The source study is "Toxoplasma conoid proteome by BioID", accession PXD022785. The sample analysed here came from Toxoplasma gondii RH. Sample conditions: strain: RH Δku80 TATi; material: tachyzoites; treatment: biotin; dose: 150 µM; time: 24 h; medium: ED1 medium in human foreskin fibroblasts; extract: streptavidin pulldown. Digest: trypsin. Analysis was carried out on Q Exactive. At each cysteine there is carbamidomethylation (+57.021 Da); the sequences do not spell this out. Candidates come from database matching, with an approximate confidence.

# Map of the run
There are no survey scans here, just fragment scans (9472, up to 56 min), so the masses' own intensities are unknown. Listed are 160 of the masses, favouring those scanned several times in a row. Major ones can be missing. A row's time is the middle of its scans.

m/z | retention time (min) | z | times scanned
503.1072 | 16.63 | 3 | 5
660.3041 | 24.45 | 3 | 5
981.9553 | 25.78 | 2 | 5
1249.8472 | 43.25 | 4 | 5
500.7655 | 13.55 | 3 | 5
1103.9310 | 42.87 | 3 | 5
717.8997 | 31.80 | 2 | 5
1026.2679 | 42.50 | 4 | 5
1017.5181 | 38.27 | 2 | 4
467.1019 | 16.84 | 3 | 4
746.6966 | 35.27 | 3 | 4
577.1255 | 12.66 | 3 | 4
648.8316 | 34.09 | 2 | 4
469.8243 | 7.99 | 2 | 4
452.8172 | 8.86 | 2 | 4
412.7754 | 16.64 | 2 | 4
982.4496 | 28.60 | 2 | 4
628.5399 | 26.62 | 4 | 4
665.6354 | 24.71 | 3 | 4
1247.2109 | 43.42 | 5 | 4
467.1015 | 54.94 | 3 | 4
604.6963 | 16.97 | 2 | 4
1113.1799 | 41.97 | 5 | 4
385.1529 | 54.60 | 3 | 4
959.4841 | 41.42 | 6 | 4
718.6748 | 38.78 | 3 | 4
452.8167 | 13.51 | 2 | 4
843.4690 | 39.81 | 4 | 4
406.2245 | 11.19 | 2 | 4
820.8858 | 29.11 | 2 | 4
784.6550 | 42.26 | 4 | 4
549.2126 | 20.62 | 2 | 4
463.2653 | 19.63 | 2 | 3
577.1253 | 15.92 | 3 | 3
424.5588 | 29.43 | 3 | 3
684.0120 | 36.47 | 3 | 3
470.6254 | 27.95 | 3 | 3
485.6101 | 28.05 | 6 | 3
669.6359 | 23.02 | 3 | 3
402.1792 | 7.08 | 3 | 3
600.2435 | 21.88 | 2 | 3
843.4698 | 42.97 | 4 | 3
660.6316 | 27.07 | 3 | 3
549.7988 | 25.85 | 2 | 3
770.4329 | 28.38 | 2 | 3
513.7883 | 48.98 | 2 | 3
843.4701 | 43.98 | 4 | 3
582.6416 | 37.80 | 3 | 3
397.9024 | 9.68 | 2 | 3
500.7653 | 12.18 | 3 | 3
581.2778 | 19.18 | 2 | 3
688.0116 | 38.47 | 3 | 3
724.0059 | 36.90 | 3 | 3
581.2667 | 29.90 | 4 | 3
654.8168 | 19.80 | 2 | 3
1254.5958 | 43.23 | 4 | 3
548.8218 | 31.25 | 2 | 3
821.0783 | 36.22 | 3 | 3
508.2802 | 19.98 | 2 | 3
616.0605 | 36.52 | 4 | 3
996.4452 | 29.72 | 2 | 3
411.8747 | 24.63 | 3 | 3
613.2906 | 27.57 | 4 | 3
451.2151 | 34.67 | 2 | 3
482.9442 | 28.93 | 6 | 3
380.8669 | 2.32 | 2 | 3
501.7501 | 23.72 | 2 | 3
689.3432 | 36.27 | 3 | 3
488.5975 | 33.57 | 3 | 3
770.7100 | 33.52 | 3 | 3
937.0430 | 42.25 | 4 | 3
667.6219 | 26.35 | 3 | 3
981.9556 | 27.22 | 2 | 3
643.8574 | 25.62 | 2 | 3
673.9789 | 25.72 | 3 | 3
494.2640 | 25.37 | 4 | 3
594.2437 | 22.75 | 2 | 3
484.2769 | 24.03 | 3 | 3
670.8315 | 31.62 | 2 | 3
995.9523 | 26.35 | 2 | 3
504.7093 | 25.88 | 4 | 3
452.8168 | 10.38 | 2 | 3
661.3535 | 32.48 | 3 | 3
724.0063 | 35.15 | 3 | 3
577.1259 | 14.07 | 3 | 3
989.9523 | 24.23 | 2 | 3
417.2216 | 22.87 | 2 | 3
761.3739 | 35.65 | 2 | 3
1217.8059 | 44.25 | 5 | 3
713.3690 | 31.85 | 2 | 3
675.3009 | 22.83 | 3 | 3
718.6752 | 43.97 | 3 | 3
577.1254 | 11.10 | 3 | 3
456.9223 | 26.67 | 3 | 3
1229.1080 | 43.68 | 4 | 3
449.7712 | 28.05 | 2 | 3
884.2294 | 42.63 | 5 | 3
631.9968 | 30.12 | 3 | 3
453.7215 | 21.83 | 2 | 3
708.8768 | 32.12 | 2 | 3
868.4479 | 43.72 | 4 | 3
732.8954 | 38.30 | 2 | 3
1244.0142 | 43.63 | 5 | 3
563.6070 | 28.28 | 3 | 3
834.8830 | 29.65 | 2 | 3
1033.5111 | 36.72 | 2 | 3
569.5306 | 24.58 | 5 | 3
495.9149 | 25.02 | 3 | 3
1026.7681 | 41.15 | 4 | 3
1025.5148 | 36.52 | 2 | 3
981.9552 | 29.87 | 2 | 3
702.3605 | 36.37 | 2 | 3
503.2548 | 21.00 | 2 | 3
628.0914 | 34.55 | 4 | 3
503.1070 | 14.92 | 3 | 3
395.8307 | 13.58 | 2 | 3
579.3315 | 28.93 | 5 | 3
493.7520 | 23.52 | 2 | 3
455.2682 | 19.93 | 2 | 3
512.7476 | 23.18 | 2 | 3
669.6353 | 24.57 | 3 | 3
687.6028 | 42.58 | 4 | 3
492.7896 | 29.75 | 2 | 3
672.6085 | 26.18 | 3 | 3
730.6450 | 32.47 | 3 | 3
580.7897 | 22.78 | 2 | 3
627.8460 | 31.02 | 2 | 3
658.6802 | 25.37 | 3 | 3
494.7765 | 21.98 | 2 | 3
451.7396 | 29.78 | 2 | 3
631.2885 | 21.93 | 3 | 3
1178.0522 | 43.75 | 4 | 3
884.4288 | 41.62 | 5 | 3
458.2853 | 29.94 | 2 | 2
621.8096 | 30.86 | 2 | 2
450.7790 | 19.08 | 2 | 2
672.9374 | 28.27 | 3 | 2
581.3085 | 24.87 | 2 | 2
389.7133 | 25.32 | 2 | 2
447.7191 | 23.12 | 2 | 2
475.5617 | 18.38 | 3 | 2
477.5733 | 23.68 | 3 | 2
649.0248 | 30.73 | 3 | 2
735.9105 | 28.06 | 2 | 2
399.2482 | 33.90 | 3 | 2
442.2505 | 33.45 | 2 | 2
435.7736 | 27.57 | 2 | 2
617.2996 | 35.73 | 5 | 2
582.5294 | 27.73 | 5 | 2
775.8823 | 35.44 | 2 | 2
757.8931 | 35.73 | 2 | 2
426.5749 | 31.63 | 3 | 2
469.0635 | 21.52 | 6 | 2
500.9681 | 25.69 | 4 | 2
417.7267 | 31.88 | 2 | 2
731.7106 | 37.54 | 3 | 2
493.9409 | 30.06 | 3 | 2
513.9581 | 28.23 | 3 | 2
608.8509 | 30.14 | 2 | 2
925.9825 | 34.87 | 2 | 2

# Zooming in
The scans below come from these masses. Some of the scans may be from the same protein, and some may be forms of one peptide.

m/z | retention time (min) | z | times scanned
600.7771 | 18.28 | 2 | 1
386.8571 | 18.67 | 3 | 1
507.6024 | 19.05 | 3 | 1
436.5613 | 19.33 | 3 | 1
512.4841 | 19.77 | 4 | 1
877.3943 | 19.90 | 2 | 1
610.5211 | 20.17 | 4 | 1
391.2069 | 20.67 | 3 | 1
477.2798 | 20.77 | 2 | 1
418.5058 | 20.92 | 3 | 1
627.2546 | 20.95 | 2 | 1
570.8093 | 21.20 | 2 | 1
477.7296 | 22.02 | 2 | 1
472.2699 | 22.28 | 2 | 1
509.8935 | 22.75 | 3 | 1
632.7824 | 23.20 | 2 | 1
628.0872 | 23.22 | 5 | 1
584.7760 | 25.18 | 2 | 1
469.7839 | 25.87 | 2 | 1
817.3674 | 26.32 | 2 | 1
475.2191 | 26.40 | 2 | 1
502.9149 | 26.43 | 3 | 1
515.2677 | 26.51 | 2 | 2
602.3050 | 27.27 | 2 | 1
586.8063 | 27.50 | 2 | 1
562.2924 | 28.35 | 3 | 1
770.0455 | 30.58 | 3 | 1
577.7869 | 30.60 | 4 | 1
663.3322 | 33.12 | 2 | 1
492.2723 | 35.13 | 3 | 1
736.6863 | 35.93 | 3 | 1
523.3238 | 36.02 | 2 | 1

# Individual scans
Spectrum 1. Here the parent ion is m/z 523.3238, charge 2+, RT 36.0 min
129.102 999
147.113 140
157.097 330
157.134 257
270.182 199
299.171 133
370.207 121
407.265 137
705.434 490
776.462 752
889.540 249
Putative IDs:
* GVIAANLFLK	confident
Assigned peaks: 129.102 is a2 | 147.113 is y1 | 157.097 is b2 | 270.182 is b3 | 299.171 is internal ANL | 370.207 is internal IAAN | 407.265 is y3 | 705.434 is y6 | 776.462 is y7 | 889.540 is y8

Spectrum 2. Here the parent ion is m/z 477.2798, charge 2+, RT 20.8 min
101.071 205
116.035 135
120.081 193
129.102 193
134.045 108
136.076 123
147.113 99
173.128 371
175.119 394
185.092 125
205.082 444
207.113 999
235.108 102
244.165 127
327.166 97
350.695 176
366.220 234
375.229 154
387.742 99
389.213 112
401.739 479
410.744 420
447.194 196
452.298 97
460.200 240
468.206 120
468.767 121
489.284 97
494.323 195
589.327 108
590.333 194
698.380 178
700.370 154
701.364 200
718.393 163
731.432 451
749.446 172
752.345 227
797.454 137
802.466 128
Putative IDs:
* RVPVPTER	leaning
Assigned peaks: 175.119 is y1 | 452.298 is b4 | 468.767 is parent-NH3(2+) | 698.380 is y6 | 797.454 is y7

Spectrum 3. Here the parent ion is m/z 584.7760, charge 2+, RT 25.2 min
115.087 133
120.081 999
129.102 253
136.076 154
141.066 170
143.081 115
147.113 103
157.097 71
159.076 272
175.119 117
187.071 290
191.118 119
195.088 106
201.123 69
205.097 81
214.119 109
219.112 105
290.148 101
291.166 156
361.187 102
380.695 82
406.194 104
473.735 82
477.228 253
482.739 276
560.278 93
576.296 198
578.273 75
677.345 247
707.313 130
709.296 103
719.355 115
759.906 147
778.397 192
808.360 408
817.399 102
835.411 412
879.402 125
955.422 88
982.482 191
Putative IDs:
* GEFGTTVADSGK	confident
Assigned peaks: 120.081 is imm. F | 129.102 is y1-H2O | 147.113 is y1 | 159.076 is a2 | 187.071 is b2 | 201.123 is internal TV | 205.097 is internal FG | 291.166 is y3 | 380.695 is y8-H2O(2+) | 406.194 is y4 | 477.228 is y5 | 482.739 is y10-H2O(2+) | 576.296 is y6 | 677.345 is y7 | 778.397 is y8 | 817.399 is y9-H2O | 835.411 is y9 | 982.482 is y10

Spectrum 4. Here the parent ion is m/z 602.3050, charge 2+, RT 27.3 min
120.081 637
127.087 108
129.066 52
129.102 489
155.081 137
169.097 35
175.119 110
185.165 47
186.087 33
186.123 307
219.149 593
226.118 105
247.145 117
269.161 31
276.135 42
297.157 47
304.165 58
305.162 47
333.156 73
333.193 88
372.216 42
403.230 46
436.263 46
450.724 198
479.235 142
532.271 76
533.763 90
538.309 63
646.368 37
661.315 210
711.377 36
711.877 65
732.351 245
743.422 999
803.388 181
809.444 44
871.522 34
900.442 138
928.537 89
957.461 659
Putative IDs:
* FVGPAAEEVER	confident
Assigned peaks: 120.081 is imm. F | 127.087 is internal GP-CO | 155.081 is internal GP | 169.097 is internal PA | 175.119 is y1 | 219.149 is a2 | 226.118 is internal GPA | 247.145 is b2 | 297.157 is internal GPAA | 304.165 is b3 | 403.230 is y3 | 450.724 is y8(2+) | 479.235 is y9(2+) | 532.271 is y4 | 661.315 is y5 | 732.351 is y6 | 803.388 is y7 | 900.442 is b9 | 957.461 is y9
Probable co-eluting peptide: GAFGKPMGLVAR [z=2] - 129.066 is b2 | 276.135 is b3 | 333.156 is b4 | 646.368 is y6 | 743.422 is y7 | 871.522 is y8 | 928.537 is y9

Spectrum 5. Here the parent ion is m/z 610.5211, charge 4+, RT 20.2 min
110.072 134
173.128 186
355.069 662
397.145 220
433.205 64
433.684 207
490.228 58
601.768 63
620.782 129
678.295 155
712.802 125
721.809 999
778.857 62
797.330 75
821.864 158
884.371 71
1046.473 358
Putative IDs:
* HKETDGESISN[Deamidated]GHPEEETTQGR	fairly confident
Assigned peaks: 110.072 is imm. H | 397.145 is internal SN[Deamidated]GH | 433.684 is b8-H2O(2+) | 490.228 is b9-H2O(2+) | 620.782 is y11(2+) | 678.295 is y12(2+) | 712.802 is y13-H2O(2+) | 721.809 is y13(2+) | 797.330 is b7 | 821.864 is y15(2+) | 884.371 is b8 | 1046.473 is y9

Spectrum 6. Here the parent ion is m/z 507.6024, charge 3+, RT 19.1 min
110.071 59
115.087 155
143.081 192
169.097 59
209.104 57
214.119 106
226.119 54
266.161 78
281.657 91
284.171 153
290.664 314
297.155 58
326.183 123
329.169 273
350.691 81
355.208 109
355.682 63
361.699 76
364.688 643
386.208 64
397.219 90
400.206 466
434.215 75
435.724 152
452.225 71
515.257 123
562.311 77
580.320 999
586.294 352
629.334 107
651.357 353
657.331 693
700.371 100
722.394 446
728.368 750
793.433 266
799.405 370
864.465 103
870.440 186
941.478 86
Putative IDs:
* GRTEAAAAAAAPQAHK	confident
Assigned peaks: 110.071 is imm. H | 115.087 is internal AA-CO | 143.081 is internal AA | 169.097 is internal AP | 209.104 is internal AH | 214.119 is internal AAA | 226.119 is internal PQ | 266.161 is y2-H2O | 284.171 is y2 | 290.664 is y5(2+) | 297.155 is internal APQ | 326.183 is y6(2+) | 329.169 is b7(2+) | 355.208 is y3 | 355.682 is b8-H2O(2+) | 361.699 is y7(2+) | 364.688 is b8(2+) | 397.219 is y8(2+) | 400.206 is b9(2+) | 434.215 is internal PQAH | 435.724 is b10(2+) | 515.257 is b5 | 580.320 is y5 | 586.294 is b6 | 629.334 is a7 | 651.357 is y6 | 657.331 is b7 | 700.371 is a8 | 722.394 is y7 | 728.368 is b8 | 793.433 is y8 | 799.405 is b9 | 864.465 is y9 | 870.440 is b10 | 941.478 is b11

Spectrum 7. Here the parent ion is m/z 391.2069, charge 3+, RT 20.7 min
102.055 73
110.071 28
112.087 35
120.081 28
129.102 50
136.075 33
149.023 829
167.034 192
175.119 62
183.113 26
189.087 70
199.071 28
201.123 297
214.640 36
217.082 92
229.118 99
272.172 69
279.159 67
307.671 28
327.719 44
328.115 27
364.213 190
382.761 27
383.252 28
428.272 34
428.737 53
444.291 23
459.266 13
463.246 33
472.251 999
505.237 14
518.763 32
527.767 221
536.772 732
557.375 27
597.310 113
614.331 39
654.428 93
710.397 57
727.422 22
Putative IDs:
* VESELGERPR	confident
Assigned peaks: 102.055 is imm. E | 112.087 is imm. R-NH3 | 175.119 is y1 | 189.087 is internal ES-CO | 199.071 is internal ES-H2O | 201.123 is a2 | 214.640 is y3(2+) | 217.082 is internal ES | 229.118 is b2 | 272.172 is y2 | 279.159 is y4(2+) | 307.671 is y5(2+) | 364.213 is y6(2+) | 428.272 is y3 | 428.737 is y7(2+) | 463.246 is y8-H2O(2+) | 472.251 is y8(2+) | 527.767 is y9-H2O(2+) | 536.772 is y9(2+) | 597.310 is y5-NH3 | 614.331 is y5 | 710.397 is y6-NH3 | 727.422 is y6

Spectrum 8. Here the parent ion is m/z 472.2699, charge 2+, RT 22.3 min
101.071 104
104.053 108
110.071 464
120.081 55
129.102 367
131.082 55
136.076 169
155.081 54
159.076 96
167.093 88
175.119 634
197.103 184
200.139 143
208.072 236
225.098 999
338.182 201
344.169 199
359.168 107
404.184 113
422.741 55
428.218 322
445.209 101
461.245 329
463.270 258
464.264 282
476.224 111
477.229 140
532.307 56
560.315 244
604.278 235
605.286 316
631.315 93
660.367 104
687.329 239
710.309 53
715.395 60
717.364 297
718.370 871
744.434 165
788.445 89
Putative IDs:
* QAALVTGGAR	fairly confident
Assigned peaks: 101.071 is a1 | 175.119 is y1 | 461.245 is y5 | 463.270 is parent-H2O(2+) | 560.315 is y6 | 744.434 is y8

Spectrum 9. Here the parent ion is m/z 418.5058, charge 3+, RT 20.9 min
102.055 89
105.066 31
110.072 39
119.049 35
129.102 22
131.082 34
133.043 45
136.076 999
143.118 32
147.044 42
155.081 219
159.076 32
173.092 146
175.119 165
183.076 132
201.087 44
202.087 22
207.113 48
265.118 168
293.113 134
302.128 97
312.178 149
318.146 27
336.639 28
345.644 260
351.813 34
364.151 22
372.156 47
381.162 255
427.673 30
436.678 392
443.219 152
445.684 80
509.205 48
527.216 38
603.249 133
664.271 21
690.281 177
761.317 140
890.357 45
Putative IDs:
* EAYEASCMHR	confident
Assigned peaks: 102.055 is a1 | 110.072 is imm. H | 131.082 is internal AS-CO | 133.043 is imm. C(cam) | 136.076 is imm. Y | 159.076 is internal AS | 173.092 is a2 | 175.119 is y1 | 183.076 is b2-H2O | 201.087 is b2 | 265.118 is internal YE-CO | 293.113 is internal YE | 302.128 is y4(2+) | 312.178 is y2 | 336.639 is y5-H2O(2+) | 345.644 is y5(2+) | 351.813 is y8(3+) | 364.151 is b3 | 372.156 is y6-H2O(2+) | 381.162 is y6(2+) | 436.678 is y7-H2O(2+) | 443.219 is y3 | 445.684 is y7(2+) | 527.216 is y8(2+) | 603.249 is y4 | 690.281 is y5 | 761.317 is y6 | 890.357 is y7

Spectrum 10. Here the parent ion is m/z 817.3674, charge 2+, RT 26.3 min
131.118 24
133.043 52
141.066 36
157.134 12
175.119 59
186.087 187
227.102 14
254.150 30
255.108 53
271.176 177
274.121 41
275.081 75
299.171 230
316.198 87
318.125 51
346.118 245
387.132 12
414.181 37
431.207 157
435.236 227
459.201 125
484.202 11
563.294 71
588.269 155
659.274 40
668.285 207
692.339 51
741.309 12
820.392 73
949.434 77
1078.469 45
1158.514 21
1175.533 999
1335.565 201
Putative IDs:
* GGALCPEEQEQPYR	confident
Assigned peaks: 133.043 is imm. C(cam) | 175.119 is y1 | 186.087 is b3 | 227.102 is internal PE | 271.176 is a4 | 274.121 is internal LC | 299.171 is b4 | 387.132 is internal CPE | 431.207 is a5 | 435.236 is y3 | 459.201 is b5 | 484.202 is internal PEEQ | 563.294 is y4 | 588.269 is y9(2+) | 659.274 is y10-H2O(2+) | 668.285 is y10(2+) | 692.339 is y5 | 741.309 is internal PEEQEQ | 820.392 is y6 | 949.434 is y7 | 1158.514 is y9-NH3 | 1175.533 is y9 | 1335.565 is y10

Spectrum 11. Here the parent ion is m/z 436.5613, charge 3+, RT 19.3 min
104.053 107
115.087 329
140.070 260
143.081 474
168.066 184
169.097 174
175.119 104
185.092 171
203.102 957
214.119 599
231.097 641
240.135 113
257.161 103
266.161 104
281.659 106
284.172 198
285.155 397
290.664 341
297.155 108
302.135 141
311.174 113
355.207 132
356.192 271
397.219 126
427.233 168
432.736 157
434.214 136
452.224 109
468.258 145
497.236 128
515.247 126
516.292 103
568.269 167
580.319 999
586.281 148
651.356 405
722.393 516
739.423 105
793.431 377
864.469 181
Relative to scan 6, the neutral mass is about 213.12 Da lighter. Shared peaks include that scan's y3, y5, y5(2+), y6, y7, y8, y8(2+) and y9. Moved by the same mass: that scan's b5 to 302.135 (b3 here), b8 to 515.247 (b6 here), b9 to 586.281 (b7 here).
Putative IDs:
* TEAAAAAAAPQAHK	confident
Assigned peaks: 115.087 is internal AA-CO | 143.081 is internal AA | 169.097 is internal AP | 203.102 is a2 | 214.119 is internal AAA | 231.097 is b2 | 240.135 is internal AAP | 266.161 is y2-H2O | 284.172 is y2 | 285.155 is internal AAAA | 290.664 is y5(2+) | 297.155 is internal APQ | 302.135 is b3 | 311.174 is internal AAAP | 355.207 is y3 | 397.219 is y8(2+) | 432.736 is y9(2+) | 434.214 is internal PQAH | 468.258 is y10(2+) | 497.236 is b6-H2O | 515.247 is b6 | 568.269 is b7-H2O | 580.319 is y5 | 586.281 is b7 | 651.356 is y6 | 722.393 is y7 | 793.431 is y8 | 864.469 is y9

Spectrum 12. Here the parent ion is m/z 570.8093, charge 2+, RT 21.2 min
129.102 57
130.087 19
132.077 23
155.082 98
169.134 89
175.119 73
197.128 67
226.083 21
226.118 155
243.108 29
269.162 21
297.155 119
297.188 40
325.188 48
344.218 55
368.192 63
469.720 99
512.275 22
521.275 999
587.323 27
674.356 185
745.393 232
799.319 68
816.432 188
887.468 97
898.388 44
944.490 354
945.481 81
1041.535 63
Putative IDs:
* VPGAAASNQAVR	confident
Assigned peaks: 155.082 is internal PG | 169.134 is a2 | 175.119 is y1 | 197.128 is b2 | 226.118 is internal PGA | 243.108 is internal NQ | 297.155 is internal PGAA | 325.188 is b4 | 368.192 is internal PGAAA | 512.275 is y11-H2O(2+) | 521.275 is y11(2+) | 587.323 is y5 | 674.356 is y6 | 745.393 is y7 | 816.432 is y8 | 887.468 is y9 | 944.490 is y10 | 1041.535 is y11

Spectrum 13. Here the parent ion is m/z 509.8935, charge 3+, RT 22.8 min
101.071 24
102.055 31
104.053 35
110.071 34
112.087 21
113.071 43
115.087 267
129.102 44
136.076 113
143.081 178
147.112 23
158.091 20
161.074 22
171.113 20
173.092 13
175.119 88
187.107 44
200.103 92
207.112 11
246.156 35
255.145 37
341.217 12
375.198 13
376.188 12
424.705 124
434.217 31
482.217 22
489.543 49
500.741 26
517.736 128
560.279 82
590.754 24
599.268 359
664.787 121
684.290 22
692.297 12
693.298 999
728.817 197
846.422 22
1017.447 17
Putative IDs:
* AAGMYADREEQMR	confident
Assigned peaks: 101.071 is imm. Q | 102.055 is imm. E | 104.053 is imm. M | 112.087 is imm. R-NH3 | 115.087 is a2 | 136.076 is imm. Y | 143.081 is b2 | 158.091 is y1-NH3 | 175.119 is y1 | 200.103 is b3 | 424.705 is y6(2+) | 434.217 is y3 | 482.217 is y7(2+) | 517.736 is y8(2+) | 590.754 is y9-NH3(2+) | 599.268 is y9(2+) | 664.787 is y10(2+) | 684.290 is y11-H2O(2+) | 692.297 is y5 | 693.298 is y11(2+) | 728.817 is y12(2+) | 1017.447 is y8-NH3

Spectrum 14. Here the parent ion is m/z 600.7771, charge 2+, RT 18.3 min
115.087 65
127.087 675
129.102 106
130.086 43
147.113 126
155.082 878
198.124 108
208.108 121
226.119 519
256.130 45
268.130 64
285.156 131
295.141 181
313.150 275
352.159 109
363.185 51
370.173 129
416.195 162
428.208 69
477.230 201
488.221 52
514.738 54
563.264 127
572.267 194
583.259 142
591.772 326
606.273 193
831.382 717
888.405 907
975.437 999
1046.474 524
Putative IDs:
* GPASGPQENSEK	confident
Assigned peaks: 127.087 is a2 | 129.102 is y1-H2O | 130.086 is y1-NH3 | 147.113 is y1 | 155.082 is b2 | 198.124 is a3 | 208.108 is b3-H2O | 226.119 is b3 | 256.130 is internal PAS | 285.156 is a4 | 295.141 is b4-H2O | 313.150 is b4 | 352.159 is b5-H2O | 363.185 is y3 | 370.173 is b5 | 416.195 is y7(2+) | 477.230 is y4 | 488.221 is y9(2+) | 514.738 is y10-H2O(2+) | 563.264 is y11-H2O(2+) | 572.267 is y11(2+) | 591.772 is parent-H2O(2+) | 606.273 is y5 | 831.382 is y7 | 888.405 is y8 | 975.437 is y9 | 1046.474 is y10

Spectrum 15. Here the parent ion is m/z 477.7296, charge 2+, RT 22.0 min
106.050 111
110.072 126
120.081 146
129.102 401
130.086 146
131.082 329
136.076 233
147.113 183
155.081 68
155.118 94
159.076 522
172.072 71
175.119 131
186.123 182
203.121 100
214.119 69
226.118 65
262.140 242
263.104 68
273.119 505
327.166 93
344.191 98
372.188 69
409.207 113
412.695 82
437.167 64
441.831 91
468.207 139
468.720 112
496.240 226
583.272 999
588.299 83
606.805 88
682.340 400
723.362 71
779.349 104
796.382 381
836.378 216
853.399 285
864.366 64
Putative IDs:
* TGNVSSFDK	confident
Assigned peaks: 120.081 is imm. F | 129.102 is y1-H2O | 130.086 is y1-NH3 | 131.082 is a2 | 147.113 is y1 | 159.076 is b2 | 172.072 is internal GN | 186.123 is internal NV-CO | 214.119 is internal NV | 262.140 is y2 | 263.104 is internal FD | 273.119 is b3 | 344.191 is a4 | 372.188 is b4 | 409.207 is y3 | 437.167 is internal SSFD | 468.720 is parent-H2O(2+) | 496.240 is y4 | 583.272 is y5 | 682.340 is y6 | 779.349 is y7-NH3 | 796.382 is y7 | 836.378 is y8-NH3 | 853.399 is y8

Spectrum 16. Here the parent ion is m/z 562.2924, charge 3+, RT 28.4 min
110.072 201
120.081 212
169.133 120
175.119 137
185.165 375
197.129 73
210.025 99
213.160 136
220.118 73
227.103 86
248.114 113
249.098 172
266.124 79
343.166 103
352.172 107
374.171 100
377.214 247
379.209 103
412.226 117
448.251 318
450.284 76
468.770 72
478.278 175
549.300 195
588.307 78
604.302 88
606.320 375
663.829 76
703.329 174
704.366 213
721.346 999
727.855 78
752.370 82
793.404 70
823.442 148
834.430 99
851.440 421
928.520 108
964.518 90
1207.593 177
Putative IDs: no confident match

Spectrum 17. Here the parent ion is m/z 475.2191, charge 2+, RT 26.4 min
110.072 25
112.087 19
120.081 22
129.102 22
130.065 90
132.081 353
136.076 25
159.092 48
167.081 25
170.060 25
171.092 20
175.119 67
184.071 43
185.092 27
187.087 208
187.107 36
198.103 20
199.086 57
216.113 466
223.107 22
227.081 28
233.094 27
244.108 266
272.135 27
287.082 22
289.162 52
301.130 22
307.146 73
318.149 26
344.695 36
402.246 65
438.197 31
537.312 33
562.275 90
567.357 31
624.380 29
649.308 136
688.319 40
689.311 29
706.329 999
Putative IDs:
* GWGSCLNR	confident
Assigned peaks: 112.087 is imm. R-NH3 | 159.092 is imm. W | 175.119 is y1 | 216.113 is a2 | 244.108 is b2 | 272.135 is y2-NH3 | 289.162 is y2 | 301.130 is b3 | 402.246 is y3 | 438.197 is y7-NH3(2+) | 562.275 is y4 | 649.308 is y5 | 688.319 is y6-H2O | 706.329 is y6

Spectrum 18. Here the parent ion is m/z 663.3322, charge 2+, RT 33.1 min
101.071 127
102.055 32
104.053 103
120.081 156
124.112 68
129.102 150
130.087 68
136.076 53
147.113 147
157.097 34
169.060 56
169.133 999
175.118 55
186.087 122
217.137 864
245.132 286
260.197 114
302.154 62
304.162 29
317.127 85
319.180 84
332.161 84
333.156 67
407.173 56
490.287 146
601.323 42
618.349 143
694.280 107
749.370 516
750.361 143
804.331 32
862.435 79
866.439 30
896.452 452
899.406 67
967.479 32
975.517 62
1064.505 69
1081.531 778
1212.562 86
Putative IDs:
* LMGQFMQTEIK	confident
Assigned peaks: 101.071 is imm. Q | 102.055 is imm. E | 104.053 is imm. M | 120.081 is imm. F | 129.102 is y1-H2O | 130.087 is y1-NH3 | 147.113 is y1 | 186.087 is internal GQ | 217.137 is a2 | 245.132 is b2 | 260.197 is y2 | 302.154 is b3 | 317.127 is internal MGQ | 333.156 is internal GQF | 407.173 is internal QFM | 490.287 is y4 | 601.323 is y5-NH3 | 618.349 is y5 | 896.452 is y7 | 1064.505 is y9-NH3 | 1081.531 is y9 | 1212.562 is y10

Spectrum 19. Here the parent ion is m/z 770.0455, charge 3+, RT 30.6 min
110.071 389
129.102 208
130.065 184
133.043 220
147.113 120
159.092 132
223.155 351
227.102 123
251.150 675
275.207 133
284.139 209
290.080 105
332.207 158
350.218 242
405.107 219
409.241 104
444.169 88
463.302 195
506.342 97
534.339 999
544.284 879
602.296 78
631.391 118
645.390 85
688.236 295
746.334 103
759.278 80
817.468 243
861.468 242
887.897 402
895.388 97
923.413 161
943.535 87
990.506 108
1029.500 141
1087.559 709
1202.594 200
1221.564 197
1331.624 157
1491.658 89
Putative IDs:
* HLVLAPWCEDPESEEQIKK	confident
Assigned peaks: 110.071 is imm. H | 129.102 is y1-H2O | 133.043 is imm. C(cam) | 147.113 is y1 | 159.092 is imm. W | 223.155 is a2 | 227.102 is internal PE | 251.150 is b2 | 275.207 is y2 | 284.139 is internal PW | 290.080 is internal CE | 332.207 is b3-H2O | 350.218 is b3 | 405.107 is internal CED | 409.241 is b7(2+) | 444.169 is internal PWC | 463.302 is b4 | 506.342 is a5 | 534.339 is b5 | 544.284 is y9(2+) | 631.391 is b6 | 645.390 is y5 | 688.236 is internal PWCED | 746.334 is y12(2+) | 817.468 is b7 | 861.468 is y7 | 887.897 is y14(2+) | 923.413 is y15(2+) | 990.506 is y8 | 1029.500 is y17(2+) | 1087.559 is y9 | 1202.594 is y10 | 1221.564 is b10 | 1331.624 is y11 | 1491.658 is y12

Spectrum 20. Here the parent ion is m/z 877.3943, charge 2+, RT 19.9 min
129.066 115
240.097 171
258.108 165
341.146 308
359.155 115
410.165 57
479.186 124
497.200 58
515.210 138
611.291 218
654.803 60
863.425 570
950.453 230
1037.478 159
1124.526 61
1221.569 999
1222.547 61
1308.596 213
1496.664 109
Putative IDs:
* EQTSSPSSSPSTTASSGR	fairly confident
Assigned peaks: 240.097 is b2-H2O | 258.108 is b2 | 341.146 is b3-H2O | 359.155 is b3 | 515.210 is b5-H2O | 611.291 is y13(2+) | 654.803 is y14(2+) | 863.425 is y9 | 950.453 is y10 | 1037.478 is y11 | 1124.526 is y12 | 1221.569 is y13 | 1308.596 is y14 | 1496.664 is y16

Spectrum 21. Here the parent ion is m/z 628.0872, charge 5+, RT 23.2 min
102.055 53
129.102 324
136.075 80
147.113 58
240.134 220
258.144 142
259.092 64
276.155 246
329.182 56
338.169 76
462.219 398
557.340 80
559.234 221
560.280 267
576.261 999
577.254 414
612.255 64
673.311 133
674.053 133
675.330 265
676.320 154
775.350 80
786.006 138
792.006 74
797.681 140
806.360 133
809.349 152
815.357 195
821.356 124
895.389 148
Putative IDs: no peptide assigned

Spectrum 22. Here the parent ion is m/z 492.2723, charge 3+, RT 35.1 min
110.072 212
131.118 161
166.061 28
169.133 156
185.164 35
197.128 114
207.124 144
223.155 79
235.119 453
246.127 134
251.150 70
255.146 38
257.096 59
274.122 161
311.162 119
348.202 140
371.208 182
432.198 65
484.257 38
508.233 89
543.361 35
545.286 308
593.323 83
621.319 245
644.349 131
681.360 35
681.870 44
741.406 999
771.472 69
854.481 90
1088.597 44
Putative IDs:
* LCLPHIPVLCPR	confident
Assigned peaks: 110.072 is imm. H | 169.133 is internal PV-CO | 197.128 is internal PV | 207.124 is internal PH-CO | 223.155 is internal HI-CO | 235.119 is internal PH | 246.127 is a2 | 251.150 is internal HI | 255.146 is y2-NH3 | 274.122 is b2 | 311.162 is b5(2+) | 348.202 is internal LPH | 371.208 is y6(2+) | 432.198 is y3 | 484.257 is b4 | 508.233 is internal CLPH | 545.286 is y4 | 593.323 is b10-H2O(2+) | 621.319 is b5 | 644.349 is y5 | 681.360 is y11(2+) | 741.406 is y6 | 854.481 is y7 | 1088.597 is y9

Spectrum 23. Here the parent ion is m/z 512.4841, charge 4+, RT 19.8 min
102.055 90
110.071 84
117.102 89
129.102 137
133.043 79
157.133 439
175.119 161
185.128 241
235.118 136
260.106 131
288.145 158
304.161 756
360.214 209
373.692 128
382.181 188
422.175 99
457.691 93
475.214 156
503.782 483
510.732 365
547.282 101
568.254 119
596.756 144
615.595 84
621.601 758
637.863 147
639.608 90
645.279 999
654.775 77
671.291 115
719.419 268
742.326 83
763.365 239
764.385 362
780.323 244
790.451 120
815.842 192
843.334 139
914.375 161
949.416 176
Putative IDs:
* LACRPAADGDAGESEKDER	confident
Assigned peaks: 102.055 is imm. E | 133.043 is imm. C(cam) | 157.133 is a2 | 175.119 is y1 | 185.128 is b2 | 304.161 is y2 | 382.181 is y6(2+) | 475.214 is y8(2+) | 510.732 is y9(2+) | 547.282 is y4 | 596.756 is y11(2+) | 621.601 is y17(3+) | 645.279 is y18(3+) | 949.416 is y8

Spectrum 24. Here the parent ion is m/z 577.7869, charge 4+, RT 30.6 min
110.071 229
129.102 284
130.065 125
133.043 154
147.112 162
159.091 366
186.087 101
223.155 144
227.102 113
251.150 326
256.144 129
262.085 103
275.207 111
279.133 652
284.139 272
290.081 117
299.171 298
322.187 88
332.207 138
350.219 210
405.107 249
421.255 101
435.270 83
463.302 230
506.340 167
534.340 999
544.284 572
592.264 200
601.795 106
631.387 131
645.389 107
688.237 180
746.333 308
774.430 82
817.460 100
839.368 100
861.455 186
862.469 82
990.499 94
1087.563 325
The same neutral mass as scan 19, at another charge and at about the same time. Shared peaks include that scan's y1, y2, y5, y7, y8, y9, y9(2+) and y12(2+).
Putative IDs:
* HLVLAPWCEDPESEEQIKK	confident
Assigned peaks: 110.071 is imm. H | 129.102 is y1-H2O | 133.043 is imm. C(cam) | 147.112 is y1 | 159.091 is imm. W | 223.155 is a2 | 227.102 is internal PE | 251.150 is b2 | 256.144 is internal PW-CO | 262.085 is internal CE-CO | 275.207 is y2 | 284.139 is internal PW | 290.081 is internal CE | 332.207 is b3-H2O | 350.219 is b3 | 405.107 is internal CED | 463.302 is b4 | 506.340 is a5 | 534.340 is b5 | 544.284 is y9(2+) | 592.264 is y14(3+) | 601.795 is y10(2+) | 631.387 is b6 | 645.389 is y5 | 688.237 is internal PWCED | 746.333 is y12(2+) | 774.430 is y6 | 817.460 is b7 | 839.368 is y13(2+) | 861.455 is y7 | 990.499 is y8 | 1087.563 is y9

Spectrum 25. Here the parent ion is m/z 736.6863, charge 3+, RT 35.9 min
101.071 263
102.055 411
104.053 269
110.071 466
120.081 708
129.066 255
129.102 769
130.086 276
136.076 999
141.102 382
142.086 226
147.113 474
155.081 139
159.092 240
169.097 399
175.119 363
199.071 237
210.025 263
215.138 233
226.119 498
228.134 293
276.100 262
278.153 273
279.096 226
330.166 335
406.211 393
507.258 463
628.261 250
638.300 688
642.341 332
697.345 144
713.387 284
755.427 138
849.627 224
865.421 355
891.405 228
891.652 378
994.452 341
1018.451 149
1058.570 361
Putative IDs:
* LSEIQAIEAGDSEQVMTGAMK	confident
Assigned peaks: 101.071 is imm. Q | 102.055 is imm. E | 104.053 is imm. M | 129.102 is y1-H2O | 130.086 is y1-NH3 | 147.113 is y1 | 278.153 is y2 | 330.166 is b3 | 406.211 is y4 | 507.258 is y5 | 638.300 is y6 | 642.341 is b6 | 755.427 is b7 | 865.421 is y8

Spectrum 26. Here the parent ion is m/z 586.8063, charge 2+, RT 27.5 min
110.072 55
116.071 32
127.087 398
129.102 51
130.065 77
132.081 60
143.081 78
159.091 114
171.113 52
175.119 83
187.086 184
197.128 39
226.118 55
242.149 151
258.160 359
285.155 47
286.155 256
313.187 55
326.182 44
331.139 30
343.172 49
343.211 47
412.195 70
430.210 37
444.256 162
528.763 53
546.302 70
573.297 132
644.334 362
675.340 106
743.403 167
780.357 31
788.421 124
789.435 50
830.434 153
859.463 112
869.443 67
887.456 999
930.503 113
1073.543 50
Putative IDs:
* VWGSVAETPAR	confident
Assigned peaks: 159.091 is imm. W | 171.113 is internal VA | 175.119 is y1 | 258.160 is a2 | 286.155 is b2 | 326.182 is y3-NH3 | 331.139 is internal WGS | 343.172 is b3 | 343.211 is y3 | 412.195 is b4-H2O | 430.210 is b4 | 444.256 is y4 | 528.763 is y10-NH3(2+) | 573.297 is y5 | 644.334 is y6 | 743.403 is y7 | 830.434 is y8 | 869.443 is y9-H2O | 887.456 is y9 | 1073.543 is y10

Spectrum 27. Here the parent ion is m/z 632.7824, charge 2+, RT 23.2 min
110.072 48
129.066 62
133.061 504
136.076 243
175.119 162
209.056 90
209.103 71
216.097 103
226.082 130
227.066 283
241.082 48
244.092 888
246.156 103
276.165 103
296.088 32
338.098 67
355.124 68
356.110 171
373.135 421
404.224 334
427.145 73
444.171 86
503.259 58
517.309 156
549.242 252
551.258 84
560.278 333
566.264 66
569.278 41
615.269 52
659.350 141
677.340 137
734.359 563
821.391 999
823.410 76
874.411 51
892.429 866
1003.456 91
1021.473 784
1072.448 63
Putative IDs:
* DQEASGCLGATR	confident
Assigned peaks: 129.066 is internal GA | 175.119 is y1 | 216.097 is a2 | 226.082 is b2-H2O | 227.066 is b2-NH3 | 244.092 is b2 | 276.165 is y2 | 355.124 is b3-H2O | 356.110 is b3-NH3 | 373.135 is b3 | 404.224 is y4 | 427.145 is b4-NH3 | 444.171 is b4 | 517.309 is y5 | 566.264 is y11-H2O(2+) | 677.340 is y6 | 734.359 is y7 | 821.391 is y8 | 874.411 is y9-H2O | 892.429 is y9 | 1003.456 is y10-H2O | 1021.473 is y10

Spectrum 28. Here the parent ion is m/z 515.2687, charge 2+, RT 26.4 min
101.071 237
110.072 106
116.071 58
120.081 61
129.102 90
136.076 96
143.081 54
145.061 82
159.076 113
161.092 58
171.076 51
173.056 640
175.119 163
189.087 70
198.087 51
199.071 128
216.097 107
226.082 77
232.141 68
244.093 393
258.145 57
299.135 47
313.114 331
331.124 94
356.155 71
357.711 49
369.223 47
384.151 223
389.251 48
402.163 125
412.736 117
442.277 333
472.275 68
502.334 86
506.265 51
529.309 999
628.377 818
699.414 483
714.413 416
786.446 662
Putative IDs:
* DGASAVSPIGR	confident
Assigned peaks: 145.061 is a2 | 159.076 is internal AS | 173.056 is b2 | 175.119 is y1 | 216.097 is a3 | 226.082 is b3-H2O | 232.141 is y2 | 244.093 is b3 | 258.145 is internal SAV | 313.114 is b4-H2O | 331.124 is b4 | 384.151 is b5-H2O | 402.163 is b5 | 442.277 is y4 | 506.265 is parent-H2O(2+) | 529.309 is y5 | 628.377 is y6 | 699.414 is y7 | 786.446 is y8

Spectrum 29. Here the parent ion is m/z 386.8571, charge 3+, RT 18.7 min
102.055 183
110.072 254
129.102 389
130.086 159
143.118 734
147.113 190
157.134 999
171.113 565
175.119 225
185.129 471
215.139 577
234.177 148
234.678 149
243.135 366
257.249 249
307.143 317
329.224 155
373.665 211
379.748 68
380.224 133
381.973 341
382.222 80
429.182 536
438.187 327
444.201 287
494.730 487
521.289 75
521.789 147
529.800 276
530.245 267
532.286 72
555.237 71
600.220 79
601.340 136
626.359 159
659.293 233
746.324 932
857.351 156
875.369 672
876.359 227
Putative IDs:
* VALESSQHCK	confident
Assigned peaks: 102.055 is imm. E | 110.072 is imm. H | 129.102 is y1-H2O | 130.086 is y1-NH3 | 143.118 is a2 | 147.113 is y1 | 157.134 is internal AL-CO | 171.113 is b2 | 185.129 is internal AL | 215.139 is internal LE-CO | 243.135 is internal LE | 307.143 is y2 | 373.665 is y6(2+) | 429.182 is y7-H2O(2+) | 438.187 is y7(2+) | 444.201 is y3 | 494.730 is y8(2+) | 530.245 is y9(2+) | 555.237 is y4-NH3 | 659.293 is y5 | 746.324 is y6 | 857.351 is y7-H2O | 875.369 is y7

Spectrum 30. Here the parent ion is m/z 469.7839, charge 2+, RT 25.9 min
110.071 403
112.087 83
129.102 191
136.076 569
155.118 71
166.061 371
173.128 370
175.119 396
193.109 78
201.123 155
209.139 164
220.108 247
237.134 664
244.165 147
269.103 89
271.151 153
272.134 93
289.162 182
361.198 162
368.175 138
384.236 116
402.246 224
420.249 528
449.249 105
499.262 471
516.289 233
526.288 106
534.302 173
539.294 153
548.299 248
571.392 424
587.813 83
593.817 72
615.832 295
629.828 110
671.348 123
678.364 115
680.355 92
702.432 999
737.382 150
Putative IDs:
* VHMAIIVR	confident
Assigned peaks: 110.071 is imm. H | 112.087 is imm. R-NH3 | 175.119 is y1 | 209.139 is a2 | 220.108 is b4(2+) | 237.134 is b2 | 368.175 is b3 | 420.249 is y7(2+) | 571.392 is y5 | 702.432 is y6
Probable co-eluting peptide: RNLDIERPTYTNLNR [z=4] - 271.151 is b2 | 289.162 is y2 | 384.236 is b3 | 402.246 is y3 | 499.262 is b4 | 516.289 is y4

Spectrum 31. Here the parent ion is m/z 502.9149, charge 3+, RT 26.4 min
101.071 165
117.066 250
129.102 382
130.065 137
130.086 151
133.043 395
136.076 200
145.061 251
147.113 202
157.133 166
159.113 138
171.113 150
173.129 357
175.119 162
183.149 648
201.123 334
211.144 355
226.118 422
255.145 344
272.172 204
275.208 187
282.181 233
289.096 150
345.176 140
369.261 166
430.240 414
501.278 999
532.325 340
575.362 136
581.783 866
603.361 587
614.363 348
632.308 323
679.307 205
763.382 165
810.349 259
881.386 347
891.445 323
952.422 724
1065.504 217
Putative IDs:
* GSVTPLAAMCDEKK	confident
Assigned peaks: 117.066 is a2 | 129.102 is y1-H2O | 130.086 is y1-NH3 | 133.043 is imm. C(cam) | 145.061 is b2 | 147.113 is y1 | 226.118 is b3-H2O | 275.208 is y2 | 282.181 is internal PLA | 345.176 is b4 | 581.783 is y10(2+) | 632.308 is y11(2+) | 679.307 is y5 | 810.349 is y6 | 881.386 is y7 | 952.422 is y8 | 1065.504 is y9

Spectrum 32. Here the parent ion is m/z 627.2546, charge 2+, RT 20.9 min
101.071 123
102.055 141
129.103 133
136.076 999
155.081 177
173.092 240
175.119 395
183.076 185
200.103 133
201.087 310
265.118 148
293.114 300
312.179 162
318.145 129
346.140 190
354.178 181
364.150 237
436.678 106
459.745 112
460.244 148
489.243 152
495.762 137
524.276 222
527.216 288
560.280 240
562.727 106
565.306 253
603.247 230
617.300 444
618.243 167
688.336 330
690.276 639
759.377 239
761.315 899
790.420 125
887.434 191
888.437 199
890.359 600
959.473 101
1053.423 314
Same neutral mass as scan 9, at another charge and at about the same time. The peaks in common include scan 9's b3, y1, y2, y4, y5, y6, y7 and y8(2+).
Putative IDs:
* EAYEASCMHR	confident
Assigned peaks: 102.055 is a1 | 136.076 is imm. Y | 173.092 is a2 | 175.119 is y1 | 183.076 is b2-H2O | 201.087 is b2 | 265.118 is internal YE-CO | 293.114 is internal YE | 312.179 is y2 | 346.140 is b3-H2O | 364.150 is b3 | 436.678 is y7-H2O(2+) | 527.216 is y8(2+) | 562.727 is y9(2+) | 603.247 is y4 | 618.243 is parent-H2O(2+) | 690.276 is y5 | 761.315 is y6 | 890.359 is y7 | 1053.423 is y8
Probable co-eluting peptide: KGPGGPAPGAQAGAAAGAGQER [z=3] - 489.243 is y4 | 560.280 is y5 | 565.306 is b7 | 617.300 is y6 | 688.336 is y7 | 759.377 is y8 | 790.420 is b10 | 887.434 is y10

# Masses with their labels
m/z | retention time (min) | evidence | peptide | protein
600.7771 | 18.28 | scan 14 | GPASGPQENSEK | Alveolin domain containing intermediate filament IMC9 (B9Q7Y8)
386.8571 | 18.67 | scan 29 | VALESSQHCK | Nuclear factor NF7 (B9QD54)
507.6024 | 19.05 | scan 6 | GRTEAAAAAAAPQAHK | Putative minor histocompatibility antigen h13 (B9Q7C9)
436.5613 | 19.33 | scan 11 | TEAAAAAAAPQAHK | Putative minor histocompatibility antigen h13 (B9Q7C9)
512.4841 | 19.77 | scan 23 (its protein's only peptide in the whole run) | LACRPAADGDAGESEKDER | Uncharacterized protein (B6KRG4) (rests on one peptide)
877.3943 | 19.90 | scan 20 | EQTSSPSSSPSTTASSGR | peptidylprolyl isomerase (B6K996)
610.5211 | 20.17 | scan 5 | HKETDGESISN[Deamidated]GHPEEETTQGR | ATP-dependent DNA helicase, putative (A0A0F7URQ8)
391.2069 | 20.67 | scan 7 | VESELGERPR | Rhoptry protein ROP8 (V5B6B7)
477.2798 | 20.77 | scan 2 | RVPVPTER (uncertain) | Alveolin domain containing intermediate filament IMC9 (B9Q7Y8), if the peptide is right
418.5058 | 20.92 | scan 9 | EAYEASCMHR | Putative minor histocompatibility antigen h13 (B9Q7C9)
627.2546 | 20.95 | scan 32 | EAYEASCMHR | Putative minor histocompatibility antigen h13 (B9Q7C9)
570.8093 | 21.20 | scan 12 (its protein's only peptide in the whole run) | VPGAAASNQAVR | Adenylate cyclase, putative (V4ZW36) (rests on one peptide)
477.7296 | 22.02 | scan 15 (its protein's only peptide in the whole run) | TGNVSSFDK | PCI domain-containing protein (A0A125YMP6) (rests on one peptide)
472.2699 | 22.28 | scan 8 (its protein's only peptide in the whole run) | QAALVTGGAR | Putative transmembrane protein (B6KRX6) (rests on one peptide)
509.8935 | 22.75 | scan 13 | AAGMYADREEQMR | peptidylprolyl isomerase (B6K996)
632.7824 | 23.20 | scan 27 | DQEASGCLGATR | Alveolin domain containing intermediate filament IMC9 (B9Q7Y8)
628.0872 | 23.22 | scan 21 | unassigned | -
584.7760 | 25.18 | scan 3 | GEFGTTVADSGK | ATP-dependent DNA helicase, putative (A0A0F7URQ8)
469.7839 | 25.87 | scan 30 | VHMAIIVR | 60S ribosomal protein L23, putative (B9PK53)
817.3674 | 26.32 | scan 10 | GGALCPEEQEQPYR | Alveolin domain containing intermediate filament IMC9 (B9Q7Y8)
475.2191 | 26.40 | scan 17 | GWGSCLNR | 60S ribosomal protein L23, putative (B9PK53)
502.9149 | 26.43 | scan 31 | GSVTPLAAMCDEKK | proline--tRNA ligase (A0A125YZ49)
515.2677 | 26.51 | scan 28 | DGASAVSPIGR | Rhoptry protein ROP8 (V5B6B7)
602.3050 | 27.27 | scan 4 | FVGPAAEEVER | Nuclear factor NF7 (B9QD54)
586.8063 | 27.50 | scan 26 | VWGSVAETPAR | Alveolin domain containing intermediate filament IMC9 (B9Q7Y8)
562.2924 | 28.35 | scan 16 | unassigned | -
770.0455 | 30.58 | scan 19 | HLVLAPWCEDPESEEQIKK | proline--tRNA ligase (A0A125YZ49)
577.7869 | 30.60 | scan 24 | HLVLAPWCEDPESEEQIKK | proline--tRNA ligase (A0A125YZ49)
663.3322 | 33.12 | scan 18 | LMGQFMQTEIK | peptidylprolyl isomerase (B6K996)
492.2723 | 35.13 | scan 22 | LCLPHIPVLCPR | Putative minor histocompatibility antigen h13 (B9Q7C9)
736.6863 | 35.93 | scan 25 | LSEIQAIEAGDSEQVMTGAMK | proline--tRNA ligase (A0A125YZ49)
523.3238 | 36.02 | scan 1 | GVIAANLFLK | proline--tRNA ligase (A0A125YZ49)

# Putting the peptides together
- Scans 1, 19, 24, 25 and 31: 4 peptides of proline--tRNA ligase (TGVEG_219850, A0A125YZ49). These scans cover residues 174-183, 230-243, 753-771 and 776-796 of its 830 residues.
- Scans 3 and 5: 2 peptides of ATP-dependent DNA helicase, putative (BN1205_039530, A0A0F7URQ8). These scans cover residues 482-493 and 1384-1405 of its 2072 residues.
- Scans 4 and 29: 2 peptides of Nuclear factor NF7 (BN1205_002980, B9QD54). These scans cover residues 67-76 and 157-167 of its 497 residues.
- Scans 6, 9, 11, 22 and 32: 4 peptides of Putative minor histocompatibility antigen h13 (BN1205_060080, B9Q7C9). These scans cover residues 2-17, 156-167 and 177-186 of its 417 residues.
- Scans 7 and 28: 2 peptides of Rhoptry protein ROP8 (TGVEG_363030, V5B6B7). These scans cover residues 268-277 and 460-470 of its 587 residues.
- Scans 10, 14, 26 and 27: 4 peptides of Alveolin domain containing intermediate filament IMC9 (BN1205_067190, B9Q7Y8). These scans cover residues 175-185, 229-242, 263-274 and 292-303 of its 741 residues. Scan 2 may belong here too.
- Scans 13, 18 and 20: 3 peptides of peptidylprolyl isomerase (BN1205_099250, B6K996). These scans cover residues 204-216, 271-288 and 446-456 of its 580 residues.
- Scans 17 and 30: 2 peptides of 60S ribosomal protein L23, putative (BN1205_096100, B9PK53). These scans cover residues 43-50 and 75-82 of its 139 residues.